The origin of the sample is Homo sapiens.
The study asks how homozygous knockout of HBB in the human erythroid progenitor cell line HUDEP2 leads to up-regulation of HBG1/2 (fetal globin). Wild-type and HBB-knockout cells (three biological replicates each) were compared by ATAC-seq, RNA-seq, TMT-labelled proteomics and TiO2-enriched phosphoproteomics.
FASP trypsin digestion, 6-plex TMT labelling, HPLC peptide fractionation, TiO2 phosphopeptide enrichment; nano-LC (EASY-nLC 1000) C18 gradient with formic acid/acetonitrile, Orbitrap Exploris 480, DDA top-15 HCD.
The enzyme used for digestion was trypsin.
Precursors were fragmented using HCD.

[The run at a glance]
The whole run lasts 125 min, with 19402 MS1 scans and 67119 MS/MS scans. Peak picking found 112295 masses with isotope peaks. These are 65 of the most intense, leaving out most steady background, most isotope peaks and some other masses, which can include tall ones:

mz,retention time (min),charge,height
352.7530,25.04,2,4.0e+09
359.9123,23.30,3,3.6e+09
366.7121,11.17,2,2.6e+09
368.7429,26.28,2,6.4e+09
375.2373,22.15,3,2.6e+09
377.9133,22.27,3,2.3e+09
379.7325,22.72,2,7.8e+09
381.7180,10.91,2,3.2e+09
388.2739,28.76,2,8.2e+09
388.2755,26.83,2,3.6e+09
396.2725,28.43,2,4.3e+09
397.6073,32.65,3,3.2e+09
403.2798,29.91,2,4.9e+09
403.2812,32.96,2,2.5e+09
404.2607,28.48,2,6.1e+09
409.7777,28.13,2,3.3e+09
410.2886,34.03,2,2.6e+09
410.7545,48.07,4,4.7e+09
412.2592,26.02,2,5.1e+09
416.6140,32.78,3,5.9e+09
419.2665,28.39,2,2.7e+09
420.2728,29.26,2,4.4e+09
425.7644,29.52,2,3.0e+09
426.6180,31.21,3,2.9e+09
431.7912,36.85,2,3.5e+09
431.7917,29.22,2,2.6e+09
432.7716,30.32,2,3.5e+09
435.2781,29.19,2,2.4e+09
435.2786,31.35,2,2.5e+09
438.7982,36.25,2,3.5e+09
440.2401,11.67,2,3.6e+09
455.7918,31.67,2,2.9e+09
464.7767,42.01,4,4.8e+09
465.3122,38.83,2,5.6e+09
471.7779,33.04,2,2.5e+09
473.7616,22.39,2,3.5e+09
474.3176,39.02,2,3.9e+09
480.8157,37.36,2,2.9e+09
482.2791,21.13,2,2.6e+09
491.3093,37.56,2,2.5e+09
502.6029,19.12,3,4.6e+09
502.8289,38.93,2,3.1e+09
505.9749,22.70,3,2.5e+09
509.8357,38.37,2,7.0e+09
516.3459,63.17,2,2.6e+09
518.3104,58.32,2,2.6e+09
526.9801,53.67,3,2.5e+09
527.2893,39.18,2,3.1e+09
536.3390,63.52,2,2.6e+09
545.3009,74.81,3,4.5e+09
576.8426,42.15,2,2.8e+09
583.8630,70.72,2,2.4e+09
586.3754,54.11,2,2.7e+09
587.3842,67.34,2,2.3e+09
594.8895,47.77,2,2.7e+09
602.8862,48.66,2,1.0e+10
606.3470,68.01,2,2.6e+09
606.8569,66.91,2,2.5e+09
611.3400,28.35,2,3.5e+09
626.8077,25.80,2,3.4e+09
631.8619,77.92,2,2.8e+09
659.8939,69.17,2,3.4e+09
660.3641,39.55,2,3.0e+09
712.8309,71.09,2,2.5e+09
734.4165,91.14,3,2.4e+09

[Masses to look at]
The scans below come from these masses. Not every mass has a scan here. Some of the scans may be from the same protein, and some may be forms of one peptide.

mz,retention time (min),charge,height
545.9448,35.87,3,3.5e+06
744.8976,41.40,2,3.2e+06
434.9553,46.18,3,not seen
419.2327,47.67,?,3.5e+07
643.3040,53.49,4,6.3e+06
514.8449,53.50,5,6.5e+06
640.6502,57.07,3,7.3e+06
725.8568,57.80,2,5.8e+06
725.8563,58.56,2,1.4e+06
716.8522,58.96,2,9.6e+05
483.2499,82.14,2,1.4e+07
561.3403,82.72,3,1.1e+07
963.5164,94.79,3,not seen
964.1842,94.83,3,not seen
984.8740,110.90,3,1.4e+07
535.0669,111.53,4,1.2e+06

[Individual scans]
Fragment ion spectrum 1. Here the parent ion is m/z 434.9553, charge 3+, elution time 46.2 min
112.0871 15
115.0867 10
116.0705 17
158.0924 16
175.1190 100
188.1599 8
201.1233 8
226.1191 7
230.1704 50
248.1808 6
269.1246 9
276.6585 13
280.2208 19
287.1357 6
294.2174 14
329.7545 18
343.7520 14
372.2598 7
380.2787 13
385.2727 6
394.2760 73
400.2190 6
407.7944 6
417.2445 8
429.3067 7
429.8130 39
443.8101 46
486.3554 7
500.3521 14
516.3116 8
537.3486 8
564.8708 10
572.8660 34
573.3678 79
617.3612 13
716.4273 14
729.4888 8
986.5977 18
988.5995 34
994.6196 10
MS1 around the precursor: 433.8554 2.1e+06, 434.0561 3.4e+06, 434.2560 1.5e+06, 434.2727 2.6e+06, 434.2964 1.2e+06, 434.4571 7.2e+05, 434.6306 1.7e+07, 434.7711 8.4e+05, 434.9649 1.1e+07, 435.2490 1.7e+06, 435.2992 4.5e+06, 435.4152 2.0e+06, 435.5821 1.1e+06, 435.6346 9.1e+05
ID: (+229.16)-K(+229.16)VTVIER
Confidence: very high, 99%
Source protein: Squalene monooxygenase (SQLE, Q14534)
Fragment matches:
112.0871 15 imm R-NH3
115.0867 10 unknown
116.0705 17 unknown
158.0924 16 y1-NH3
175.1190 100 y1
188.1599 8 unknown
201.1233 8 int. VT
226.1191 7 unknown
230.1704 50 cleaved tag
248.1808 6 unknown
269.1246 9 unknown
276.6585 13 unknown
280.2208 19 unknown
287.1357 6 y2-NH3
294.2174 14 b1++
329.7545 18 unknown
343.7520 14 b2++
372.2598 7 unknown
380.2787 13 unknown
385.2727 6 b3-H2O++
394.2760 73 b3++
400.2190 6 y3-NH3
407.7944 6 unknown
417.2445 8 y3
429.3067 7 unknown
429.8130 39 unknown
443.8101 46 b4++
486.3554 7 unknown
500.3521 14 b5++
516.3116 8 y4
537.3486 8 unknown
564.8708 10 b6++
572.8660 34 unknown
573.3678 79 unknown
617.3612 13 y5
716.4273 14 y6
729.4888 8 unknown
986.5977 18 unknown
988.5995 34 unknown
994.6196 10 unknown

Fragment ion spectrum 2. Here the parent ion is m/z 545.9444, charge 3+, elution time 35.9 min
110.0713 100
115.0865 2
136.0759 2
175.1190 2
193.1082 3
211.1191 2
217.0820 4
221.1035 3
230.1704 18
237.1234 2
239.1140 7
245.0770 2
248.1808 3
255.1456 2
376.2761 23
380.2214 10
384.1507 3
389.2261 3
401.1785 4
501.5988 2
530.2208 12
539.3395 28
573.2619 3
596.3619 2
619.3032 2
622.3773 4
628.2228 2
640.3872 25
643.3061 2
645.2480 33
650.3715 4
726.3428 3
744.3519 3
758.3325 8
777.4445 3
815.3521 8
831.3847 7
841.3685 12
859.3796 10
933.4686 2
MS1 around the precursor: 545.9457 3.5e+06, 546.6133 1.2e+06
ID: DEREDITHTYK(+229.16)
Confidence: very high, 99%
Source protein: Protein-glutamine gamma-glutamyltransferase 2 (TGM2, P21980)
Fragment matches:
110.0713 100 imm H
115.0865 2 unknown
136.0759 2 imm Y
175.1190 2 unknown
193.1082 3 unknown
211.1191 2 int. TH-CO
217.0820 4 a2
221.1035 3 int. TH-H2O
230.1704 18 cleaved tag
237.1234 2 unknown
239.1140 7 int. TH
245.0770 2 b2
248.1808 3 unknown
255.1456 2 unknown
376.2761 23 y1
380.2214 10 y4-H2O++
384.1507 3 b3-NH3
389.2261 3 y4++
401.1785 4 b3
501.5988 2 unknown
530.2208 12 b4
539.3395 28 y2
573.2619 3 unknown
596.3619 2 unknown
619.3032 2 unknown
622.3773 4 y3-H2O
628.2228 2 b5-NH3
640.3872 25 y3
643.3061 2 unknown
645.2480 33 b5
650.3715 4 unknown
726.3428 3 unknown
744.3519 3 unknown
758.3325 8 b6
777.4445 3 y4
815.3521 8 unknown
831.3847 7 a7
841.3685 12 b7-H2O
859.3796 10 b7
933.4686 2 unknown

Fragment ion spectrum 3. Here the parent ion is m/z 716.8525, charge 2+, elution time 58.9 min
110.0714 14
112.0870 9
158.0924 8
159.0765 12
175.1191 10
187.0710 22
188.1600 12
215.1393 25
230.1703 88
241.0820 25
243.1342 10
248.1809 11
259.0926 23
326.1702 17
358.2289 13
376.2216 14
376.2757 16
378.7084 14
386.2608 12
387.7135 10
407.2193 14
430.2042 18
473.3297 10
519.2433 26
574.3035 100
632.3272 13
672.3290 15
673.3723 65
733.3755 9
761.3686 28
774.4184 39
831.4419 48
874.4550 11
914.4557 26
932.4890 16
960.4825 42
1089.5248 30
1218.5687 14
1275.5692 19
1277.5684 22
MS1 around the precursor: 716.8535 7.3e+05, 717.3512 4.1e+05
ID: [+229.1629]-C[+71.0371]DLELETN[-17.0265]GR
Confidence: low, 40%
Source protein: Protein-glutamine gamma-glutamyltransferase 2 (TGM2, P21980), if the peptide is right
Fragment matches:
110.0714 14 unknown
112.0870 9 imm R-NH3
158.0924 8 y1-NH3
159.0765 12 unknown
175.1191 10 y1
187.0710 22 unknown
188.1600 12 unknown
215.1393 25 unknown
230.1703 88 cleaved tag
241.0820 25 unknown
243.1342 10 unknown
248.1809 11 unknown
259.0926 23 unknown
326.1702 17 unknown
358.2289 13 unknown
376.2216 14 a1
376.2757 16 unknown
378.7084 14 unknown
386.2608 12 unknown
387.7135 10 unknown
407.2193 14 unknown
430.2042 18 y4
473.3297 10 unknown
519.2433 26 b2
574.3035 100 unknown
632.3272 13 b3
672.3290 15 y6
673.3723 65 unknown
733.3755 9 a4
761.3686 28 b4
774.4184 39 unknown
831.4419 48 unknown
874.4550 11 b5
914.4557 26 y8
932.4890 16 unknown
960.4825 42 unknown
1089.5248 30 unknown
1218.5687 14 unknown
1275.5692 19 unknown
1277.5684 22 unknown

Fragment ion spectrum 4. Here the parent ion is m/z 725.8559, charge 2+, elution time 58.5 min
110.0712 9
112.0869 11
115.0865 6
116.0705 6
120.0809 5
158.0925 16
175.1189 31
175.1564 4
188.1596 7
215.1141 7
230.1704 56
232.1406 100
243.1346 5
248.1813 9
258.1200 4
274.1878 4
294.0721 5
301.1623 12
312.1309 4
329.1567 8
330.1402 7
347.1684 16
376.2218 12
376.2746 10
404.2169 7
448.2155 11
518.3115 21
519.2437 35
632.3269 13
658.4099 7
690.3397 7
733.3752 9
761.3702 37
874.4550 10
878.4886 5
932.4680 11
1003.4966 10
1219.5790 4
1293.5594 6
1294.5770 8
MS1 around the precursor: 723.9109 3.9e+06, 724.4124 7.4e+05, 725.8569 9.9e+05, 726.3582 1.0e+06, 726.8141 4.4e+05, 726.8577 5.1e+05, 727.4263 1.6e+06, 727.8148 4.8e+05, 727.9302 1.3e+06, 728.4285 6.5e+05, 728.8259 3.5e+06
ID: [+229.1629]-C[+71.0371]DLELETN[+0.9840]GR
Confidence: high, 90%
Source protein: Protein-glutamine gamma-glutamyltransferase 2 (TGM2, P21980)
Fragment matches:
110.0712 9 unknown
112.0869 11 imm R-NH3
115.0865 6 unknown
116.0705 6 unknown
120.0809 5 unknown
158.0925 16 y1-NH3
175.1189 31 y1
175.1564 4 unknown
188.1596 7 unknown
215.1141 7 y2-NH3
230.1704 56 cleaved tag
232.1406 100 y2
243.1346 5 int. LE
248.1813 9 unknown
258.1200 4 unknown
274.1878 4 unknown
294.0721 5 unknown
301.1623 12 unknown
312.1309 4 unknown
329.1567 8 y3-H2O
330.1402 7 y3-NH3
347.1684 16 y3
376.2218 12 a1
376.2746 10 unknown
404.2169 7 b1
448.2155 11 y4
518.3115 21 unknown
519.2437 35 b2
632.3269 13 b3
658.4099 7 unknown
690.3397 7 y6
733.3752 9 a4
761.3702 37 b4
874.4550 10 b5
878.4886 5 unknown
932.4680 11 y8
1003.4966 10 b6
1219.5790 4 b8
1293.5594 6 unknown
1294.5770 8 unknown

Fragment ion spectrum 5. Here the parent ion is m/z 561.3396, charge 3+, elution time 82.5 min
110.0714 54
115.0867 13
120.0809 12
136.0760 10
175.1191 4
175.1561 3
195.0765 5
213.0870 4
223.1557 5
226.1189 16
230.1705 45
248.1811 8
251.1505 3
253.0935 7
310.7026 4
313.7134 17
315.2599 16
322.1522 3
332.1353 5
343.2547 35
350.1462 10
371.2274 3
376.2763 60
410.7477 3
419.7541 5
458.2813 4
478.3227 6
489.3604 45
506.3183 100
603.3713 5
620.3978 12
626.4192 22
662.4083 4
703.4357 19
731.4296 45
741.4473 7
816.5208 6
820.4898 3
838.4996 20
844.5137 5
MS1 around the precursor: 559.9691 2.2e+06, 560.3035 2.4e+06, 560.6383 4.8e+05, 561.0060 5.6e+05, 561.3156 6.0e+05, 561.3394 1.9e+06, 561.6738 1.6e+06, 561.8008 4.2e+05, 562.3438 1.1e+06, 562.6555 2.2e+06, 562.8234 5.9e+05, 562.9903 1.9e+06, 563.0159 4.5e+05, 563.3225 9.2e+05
ID: (+229.16)-IYPQIPDHLK(+229.16)
Confidence: very high, 99%
Source protein: Squalene monooxygenase (SQLE, Q14534)
Fragment matches:
110.0714 54 imm H
115.0867 13 unknown
120.0809 12 unknown
136.0760 10 imm Y
175.1191 4 unknown
175.1561 3 unknown
195.0765 5 unknown
213.0870 4 int. PD
223.1557 5 int. HL-CO
226.1189 16 int. PQ
230.1705 45 cleaved tag
248.1811 8 unknown
251.1505 3 int. HL
253.0935 7 int. DH
310.7026 4 unknown
313.7134 17 y3++
315.2599 16 a1
322.1522 3 unknown
332.1353 5 unknown
343.2547 35 b1
350.1462 10 int. PDH
371.2274 3 y4++
376.2763 60 y1
410.7477 3 y5-H2O++
419.7541 5 y5++
458.2813 4 unknown
478.3227 6 a2
489.3604 45 y2
506.3183 100 b2
603.3713 5 b3
620.3978 12 unknown
626.4192 22 y3
662.4083 4 unknown
703.4357 19 a4
731.4296 45 b4
741.4473 7 y4
816.5208 6 a5
820.4898 3 y5-H2O
838.4996 20 y5
844.5137 5 b5

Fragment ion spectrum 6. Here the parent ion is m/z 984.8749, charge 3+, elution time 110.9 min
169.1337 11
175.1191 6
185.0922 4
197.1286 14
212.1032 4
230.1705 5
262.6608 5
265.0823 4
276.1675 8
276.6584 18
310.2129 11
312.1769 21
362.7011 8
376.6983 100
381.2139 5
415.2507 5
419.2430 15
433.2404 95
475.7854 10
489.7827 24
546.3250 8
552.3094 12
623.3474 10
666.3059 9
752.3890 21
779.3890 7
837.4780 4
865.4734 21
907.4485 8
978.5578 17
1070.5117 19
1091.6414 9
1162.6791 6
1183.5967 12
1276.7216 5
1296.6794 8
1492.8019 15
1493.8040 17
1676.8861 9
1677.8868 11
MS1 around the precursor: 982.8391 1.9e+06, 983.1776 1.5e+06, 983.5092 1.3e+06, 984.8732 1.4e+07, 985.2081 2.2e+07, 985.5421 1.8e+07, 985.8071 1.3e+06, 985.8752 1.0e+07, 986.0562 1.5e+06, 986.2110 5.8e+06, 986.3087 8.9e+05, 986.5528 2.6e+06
ID: (+229.16)-ANHAELILANPSPVLIYQISSSETR
Confidence: very high, 99%
Source protein: Squalene monooxygenase (SQLE, Q14534)
Fragment matches:
169.1337 11 int. PV-CO
175.1191 6 y1
185.0922 4 int. PS
197.1286 14 int. PV
212.1032 4 int. NP
230.1705 5 cleaved tag
262.6608 5 unknown
265.0823 4 unknown
276.1675 8 y2
276.6584 18 b3++
310.2129 11 int. PVL
312.1769 21 b4++
362.7011 8 unknown
376.6983 100 b5++
381.2139 5 int. PSPV
415.2507 5 b2
419.2430 15 unknown
433.2404 95 b6++
475.7854 10 unknown
489.7827 24 b7++
546.3250 8 b8++
552.3094 12 b3
623.3474 10 b4
666.3059 9 y6
752.3890 21 b5
779.3890 7 y7
837.4780 4 a6
865.4734 21 b6
907.4485 8 y8
978.5578 17 b7
1070.5117 19 y9
1091.6414 9 b8
1162.6791 6 b9
1183.5967 12 y10
1276.7216 5 b10
1296.6794 8 y11
1492.8019 15 y13
1493.8040 17 y13 13C
1676.8861 9 y15
1677.8868 11 y15 13C

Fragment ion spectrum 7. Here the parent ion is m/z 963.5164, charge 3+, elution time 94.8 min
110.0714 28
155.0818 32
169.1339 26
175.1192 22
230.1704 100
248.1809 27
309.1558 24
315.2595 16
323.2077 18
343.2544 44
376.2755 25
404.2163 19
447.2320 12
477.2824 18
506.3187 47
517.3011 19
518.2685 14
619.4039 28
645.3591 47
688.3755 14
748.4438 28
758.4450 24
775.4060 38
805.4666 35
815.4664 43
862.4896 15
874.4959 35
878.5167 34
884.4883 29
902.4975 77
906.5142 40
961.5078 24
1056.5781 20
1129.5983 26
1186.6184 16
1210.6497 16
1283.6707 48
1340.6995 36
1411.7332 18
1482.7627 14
ID: [+229.1629]-C[+71.0371]LQLGSPGPGPVAAGPGPASVSGLAAGSGR
Confidence: high, 90%
Source protein: Uncharacterized protein KIAA2013 (KIAA2013, Q8IYS2)
Fragment matches:
110.0714 28 unknown
155.0818 32 int. PG
169.1339 26 unknown
175.1192 22 y1
230.1704 100 cleaved tag
248.1809 27 unknown
309.1558 24 int. PGPG
315.2595 16 unknown
323.2077 18 unknown
343.2544 44 unknown
376.2755 25 unknown
404.2163 19 b1
447.2320 12 y5
477.2824 18 unknown
506.3187 47 unknown
517.3011 19 b2
518.2685 14 y6
619.4039 28 unknown
645.3591 47 b3
688.3755 14 y8
748.4438 28 unknown
758.4450 24 b4
775.4060 38 y9
805.4666 35 unknown
815.4664 43 b5
862.4896 15 unknown
874.4959 35 unknown
878.5167 34 unknown
884.4883 29 b6-H2O
902.4975 77 b6
906.5142 40 unknown
961.5078 24 y11
1056.5781 20 b8
1129.5983 26 y13
1186.6184 16 y14
1210.6497 16 b10
1283.6707 48 y15
1340.6995 36 y16
1411.7332 18 y17
1482.7627 14 y18

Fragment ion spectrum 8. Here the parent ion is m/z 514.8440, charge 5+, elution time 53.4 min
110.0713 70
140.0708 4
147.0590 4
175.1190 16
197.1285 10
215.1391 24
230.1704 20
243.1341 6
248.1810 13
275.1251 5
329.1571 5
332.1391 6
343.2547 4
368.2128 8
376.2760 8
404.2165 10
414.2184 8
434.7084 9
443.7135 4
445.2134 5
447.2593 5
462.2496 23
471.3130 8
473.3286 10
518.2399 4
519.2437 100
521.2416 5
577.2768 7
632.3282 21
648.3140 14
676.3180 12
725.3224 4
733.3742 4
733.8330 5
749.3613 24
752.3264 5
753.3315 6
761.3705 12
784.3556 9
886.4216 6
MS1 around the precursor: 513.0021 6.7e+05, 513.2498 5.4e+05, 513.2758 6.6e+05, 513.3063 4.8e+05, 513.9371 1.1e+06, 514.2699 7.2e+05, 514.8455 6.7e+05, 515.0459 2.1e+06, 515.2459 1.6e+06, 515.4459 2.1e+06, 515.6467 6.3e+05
Relative to scan 4, this peptide measures about 1119.49 Da heavier. Recurring here: that scan's b1, b2, b3, b4 and y1.
ID: [+229.1629]-C[+71.0371]DLELETN[+0.9840]GRDHHTADLC[+71.0371]R
Confidence: high, 90%
Source protein: Protein-glutamine gamma-glutamyltransferase 2 (TGM2, P21980)
Fragment matches:
110.0713 70 imm H
140.0708 4 unknown
147.0590 4 unknown
175.1190 16 y1
197.1285 10 unknown
215.1391 24 int. LE-CO
230.1704 20 cleaved tag
243.1341 6 int. LE
248.1810 13 unknown
275.1251 5 int. HH
329.1571 5 int. N[+0.9840]GR
332.1391 6 y2-NH3
343.2547 4 unknown
368.2128 8 unknown
376.2760 8 unknown
404.2165 10 b1
414.2184 8 unknown
434.7084 9 y7-H2O++
443.7135 4 y7++
445.2134 5 unknown
447.2593 5 unknown
462.2496 23 y3
471.3130 8 unknown
473.3286 10 unknown
518.2399 4 unknown
519.2437 100 b2
521.2416 5 unknown
577.2768 7 y4
632.3282 21 b3
648.3140 14 y5
676.3180 12 y11++
725.3224 4 y12-NH3++
733.3742 4 a4
733.8330 5 y12++
749.3613 24 y6
752.3264 5 unknown
753.3315 6 unknown
761.3705 12 b4
784.3556 9 y13++
886.4216 6 y7

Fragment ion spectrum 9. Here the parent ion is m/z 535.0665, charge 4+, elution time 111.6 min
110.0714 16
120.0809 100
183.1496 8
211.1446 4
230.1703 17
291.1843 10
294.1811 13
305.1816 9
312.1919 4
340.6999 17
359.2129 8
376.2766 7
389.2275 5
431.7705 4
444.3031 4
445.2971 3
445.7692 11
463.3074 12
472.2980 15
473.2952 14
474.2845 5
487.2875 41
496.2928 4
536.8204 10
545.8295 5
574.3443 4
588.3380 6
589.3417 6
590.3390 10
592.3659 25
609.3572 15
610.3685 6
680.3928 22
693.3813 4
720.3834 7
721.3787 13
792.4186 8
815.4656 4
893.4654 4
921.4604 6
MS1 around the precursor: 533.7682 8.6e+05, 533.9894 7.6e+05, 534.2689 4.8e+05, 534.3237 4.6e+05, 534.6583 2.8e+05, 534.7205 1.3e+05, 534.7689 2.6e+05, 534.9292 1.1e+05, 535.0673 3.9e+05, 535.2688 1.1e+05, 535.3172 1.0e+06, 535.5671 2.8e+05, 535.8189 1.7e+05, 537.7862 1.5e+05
ID: none found

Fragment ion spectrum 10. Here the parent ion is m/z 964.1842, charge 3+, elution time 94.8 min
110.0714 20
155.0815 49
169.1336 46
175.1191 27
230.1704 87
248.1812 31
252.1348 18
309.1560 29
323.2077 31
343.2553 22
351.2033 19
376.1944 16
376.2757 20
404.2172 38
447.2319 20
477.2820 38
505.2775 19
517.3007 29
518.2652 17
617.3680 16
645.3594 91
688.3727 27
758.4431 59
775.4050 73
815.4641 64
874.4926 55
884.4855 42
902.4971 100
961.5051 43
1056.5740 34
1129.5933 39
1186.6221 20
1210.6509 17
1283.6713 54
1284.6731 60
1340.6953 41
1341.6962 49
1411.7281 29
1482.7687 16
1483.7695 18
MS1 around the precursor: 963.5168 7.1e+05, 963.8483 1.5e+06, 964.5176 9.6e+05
ID: [+229.1629]-C[+71.0371]LQLGSPGPGPVAAGPGPASVSGLAAGSGR with an M+2 precursor
Confidence: high, 90%
Source protein: Uncharacterized protein KIAA2013 (KIAA2013, Q8IYS2)
Fragment matches:
110.0714 20 unknown
155.0815 49 int. PG
169.1336 46 unknown
175.1191 27 y1
230.1704 87 cleaved tag
248.1812 31 unknown
252.1348 18 int. PGP
309.1560 29 int. PGPG
323.2077 31 unknown
343.2553 22 unknown
351.2033 19 int. PGPV
376.1944 16 y4
376.2757 20 unknown
404.2172 38 b1
447.2319 20 y5
477.2820 38 unknown
505.2775 19 int. PGPGPV
517.3007 29 b2
518.2652 17 y6
617.3680 16 a3
645.3594 91 b3
688.3727 27 y8
758.4431 59 b4
775.4050 73 y9
815.4641 64 b5
874.4926 55 unknown
884.4855 42 b6-H2O
902.4971 100 b6
961.5051 43 y11
1056.5740 34 b8
1129.5933 39 y13
1186.6221 20 y14
1210.6509 17 b10
1283.6713 54 y15
1284.6731 60 y15 13C
1340.6953 41 y16
1341.6962 49 y16 13C
1411.7281 29 y17
1482.7687 16 y18
1483.7695 18 y18 13C

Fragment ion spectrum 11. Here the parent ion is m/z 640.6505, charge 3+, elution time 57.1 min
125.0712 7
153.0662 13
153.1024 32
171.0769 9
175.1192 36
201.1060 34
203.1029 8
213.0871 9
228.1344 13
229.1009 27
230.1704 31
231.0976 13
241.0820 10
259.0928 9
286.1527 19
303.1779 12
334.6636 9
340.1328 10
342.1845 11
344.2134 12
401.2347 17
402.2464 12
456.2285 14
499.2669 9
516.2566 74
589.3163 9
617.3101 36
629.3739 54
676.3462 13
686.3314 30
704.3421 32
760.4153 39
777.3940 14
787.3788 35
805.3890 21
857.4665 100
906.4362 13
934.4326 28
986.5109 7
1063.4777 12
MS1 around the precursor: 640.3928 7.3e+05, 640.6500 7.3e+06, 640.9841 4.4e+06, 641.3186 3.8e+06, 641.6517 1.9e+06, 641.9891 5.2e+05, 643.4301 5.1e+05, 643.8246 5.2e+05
ID: (+229.16)-NGDTSTEEPMLNVQR
Confidence: very high, 99%
Source protein: Small ribosomal subunit protein mS34 (MRPS34, P82930)
Fragment matches:
125.0712 7 unknown
153.0662 13 unknown
153.1024 32 unknown
171.0769 9 unknown
175.1192 36 y1
201.1060 34 int. PM-CO
203.1029 8 int. TE-CO
213.0871 9 int. TE-H2O
228.1344 13 int. LN
229.1009 27 int. PM
230.1704 31 cleaved tag
231.0976 13 int. TE
241.0820 10 int. EE-H2O
259.0928 9 int. EE
286.1527 19 y2-NH3
303.1779 12 y2
334.6636 9 unknown
340.1328 10 unknown
342.1845 11 int. PML
344.2134 12 b1
401.2347 17 b2
402.2464 12 y3
456.2285 14 int. PMLN
499.2669 9 y4-NH3
516.2566 74 b3
589.3163 9 a4
617.3101 36 b4
629.3739 54 y5
676.3462 13 a5
686.3314 30 b5-H2O
704.3421 32 b5
760.4153 39 y6
777.3940 14 a6
787.3788 35 b6-H2O
805.3890 21 b6
857.4665 100 y7
906.4362 13 a7
934.4326 28 b7
986.5109 7 y8
1063.4777 12 b8

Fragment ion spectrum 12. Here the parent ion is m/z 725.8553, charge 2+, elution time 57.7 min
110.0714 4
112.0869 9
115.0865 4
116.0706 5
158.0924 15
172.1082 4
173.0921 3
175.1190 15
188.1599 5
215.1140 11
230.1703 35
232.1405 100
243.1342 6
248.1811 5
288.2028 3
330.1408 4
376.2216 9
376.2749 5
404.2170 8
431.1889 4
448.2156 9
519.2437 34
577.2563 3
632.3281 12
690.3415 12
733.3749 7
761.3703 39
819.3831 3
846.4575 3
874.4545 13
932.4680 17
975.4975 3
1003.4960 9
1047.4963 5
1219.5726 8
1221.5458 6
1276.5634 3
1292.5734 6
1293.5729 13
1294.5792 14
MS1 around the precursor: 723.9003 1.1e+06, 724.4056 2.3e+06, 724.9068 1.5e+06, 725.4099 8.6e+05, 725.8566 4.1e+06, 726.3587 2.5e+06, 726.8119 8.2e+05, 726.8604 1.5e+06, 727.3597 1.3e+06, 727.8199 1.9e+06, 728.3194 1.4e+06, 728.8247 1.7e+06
The same precursor as scan 4. Shared peaks include that scan's b5, b6, b8, y1, y2, y4, y6 and y8.
ID: [+229.1629]-C[+71.0371]DLELETN[+0.9840]GR
Confidence: high, 90%
Source protein: Protein-glutamine gamma-glutamyltransferase 2 (TGM2, P21980)
Fragment matches:
110.0714 4 unknown
112.0869 9 imm R-NH3
115.0865 4 unknown
116.0706 5 unknown
158.0924 15 y1-NH3
172.1082 4 unknown
173.0921 3 unknown
175.1190 15 y1
188.1599 5 unknown
215.1140 11 y2-NH3
230.1703 35 cleaved tag
232.1405 100 y2
243.1342 6 int. LE
248.1811 5 unknown
288.2028 3 unknown
330.1408 4 y3-NH3
376.2216 9 a1
376.2749 5 unknown
404.2170 8 b1
431.1889 4 y4-NH3
448.2156 9 y4
519.2437 34 b2
577.2563 3 y5
632.3281 12 b3
690.3415 12 y6
733.3749 7 a4
761.3703 39 b4
819.3831 3 y7
846.4575 3 a5
874.4545 13 b5
932.4680 17 y8
975.4975 3 a6
1003.4960 9 b6
1047.4963 5 y9
1219.5726 8 b8
1221.5458 6 unknown
1276.5634 3 unknown
1292.5734 6 unknown
1293.5729 13 unknown
1294.5792 14 unknown

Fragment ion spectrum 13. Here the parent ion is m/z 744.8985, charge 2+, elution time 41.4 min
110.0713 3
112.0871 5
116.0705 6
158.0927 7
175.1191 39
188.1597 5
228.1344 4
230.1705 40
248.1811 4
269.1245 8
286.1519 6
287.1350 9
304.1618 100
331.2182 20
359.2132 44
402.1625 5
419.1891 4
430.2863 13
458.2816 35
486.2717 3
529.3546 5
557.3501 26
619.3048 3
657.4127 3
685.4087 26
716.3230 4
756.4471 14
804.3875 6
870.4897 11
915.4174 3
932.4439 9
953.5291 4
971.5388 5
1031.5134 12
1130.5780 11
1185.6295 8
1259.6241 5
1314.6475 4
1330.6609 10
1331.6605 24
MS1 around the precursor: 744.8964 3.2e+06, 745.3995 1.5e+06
ID: (+229.16)-EVVQANTVDER
Confidence: very high, 99%
Source protein: Sestrin-3 (SESN3, P58005)
Fragment matches:
110.0713 3 unknown
112.0871 5 imm R-NH3
116.0705 6 unknown
158.0927 7 y1-NH3
175.1191 39 y1
188.1597 5 unknown
228.1344 4 int. VQ
230.1705 40 cleaved tag
248.1811 4 unknown
269.1245 8 unknown
286.1519 6 y2-H2O
287.1350 9 y2-NH3
304.1618 100 y2
331.2182 20 a1
359.2132 44 b1
402.1625 5 y3-NH3
419.1891 4 y3
430.2863 13 a2
458.2816 35 b2
486.2717 3 unknown
529.3546 5 a3
557.3501 26 b3
619.3048 3 y5
657.4127 3 a4
685.4087 26 b4
716.3230 4 y6-NH3
756.4471 14 b5
804.3875 6 y7
870.4897 11 b6
915.4174 3 y8-NH3
932.4439 9 y8
953.5291 4 b7-H2O
971.5388 5 b7
1031.5134 12 y9
1130.5780 11 y10
1185.6295 8 b9
1259.6241 5 unknown
1314.6475 4 unknown
1330.6609 10 unknown
1331.6605 24 unknown

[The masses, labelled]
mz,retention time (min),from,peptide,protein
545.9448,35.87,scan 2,DEREDITHTYK(+229.16),TGM2
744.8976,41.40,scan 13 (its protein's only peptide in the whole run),(+229.16)-EVVQANTVDER,SESN3 (rests on one peptide)
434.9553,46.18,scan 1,(+229.16)-K(+229.16)VTVIER,SQLE
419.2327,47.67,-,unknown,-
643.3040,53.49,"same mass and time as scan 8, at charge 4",[+229.1629]-C[+71.0371]DLELETN[+0.9840]GRDHHTADLC[+71.0371]R,TGM2
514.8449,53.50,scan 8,[+229.1629]-C[+71.0371]DLELETN[+0.9840]GRDHHTADLC[+71.0371]R,TGM2
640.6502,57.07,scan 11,(+229.16)-NGDTSTEEPMLNVQR,MRPS34
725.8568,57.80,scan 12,[+229.1629]-C[+71.0371]DLELETN[+0.9840]GR,TGM2
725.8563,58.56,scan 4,[+229.1629]-C[+71.0371]DLELETN[+0.9840]GR,TGM2
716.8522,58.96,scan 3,[+229.1629]-C[+71.0371]DLELETN[-17.0265]GR (only a guess),"TGM2, if the peptide is right"
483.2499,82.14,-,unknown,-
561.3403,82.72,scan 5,(+229.16)-IYPQIPDHLK(+229.16),SQLE
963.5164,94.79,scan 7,[+229.1629]-C[+71.0371]LQLGSPGPGPVAAGPGPASVSGLAAGSGR,KIAA2013
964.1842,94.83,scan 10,[+229.1629]-C[+71.0371]LQLGSPGPGPVAAGPGPASVSGLAAGSGR with an M+2 precursor,KIAA2013
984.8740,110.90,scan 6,(+229.16)-ANHAELILANPSPVLIYQISSSETR,SQLE
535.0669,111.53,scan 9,unknown,-

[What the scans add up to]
- Scans 1, 5 and 6: 3 peptides of Squalene monooxygenase (SQLE, Q14534). These scans cover residues 148-154, 319-343 and 364-373 of its 574 residues.
- Scans 2, 4, 8 and 12: 3 peptides of Protein-glutamine gamma-glutamyltransferase 2 (TGM2, P21980). These scans cover residues 10-28 and 434-444 of its 687 residues. Scan 3 may belong here too.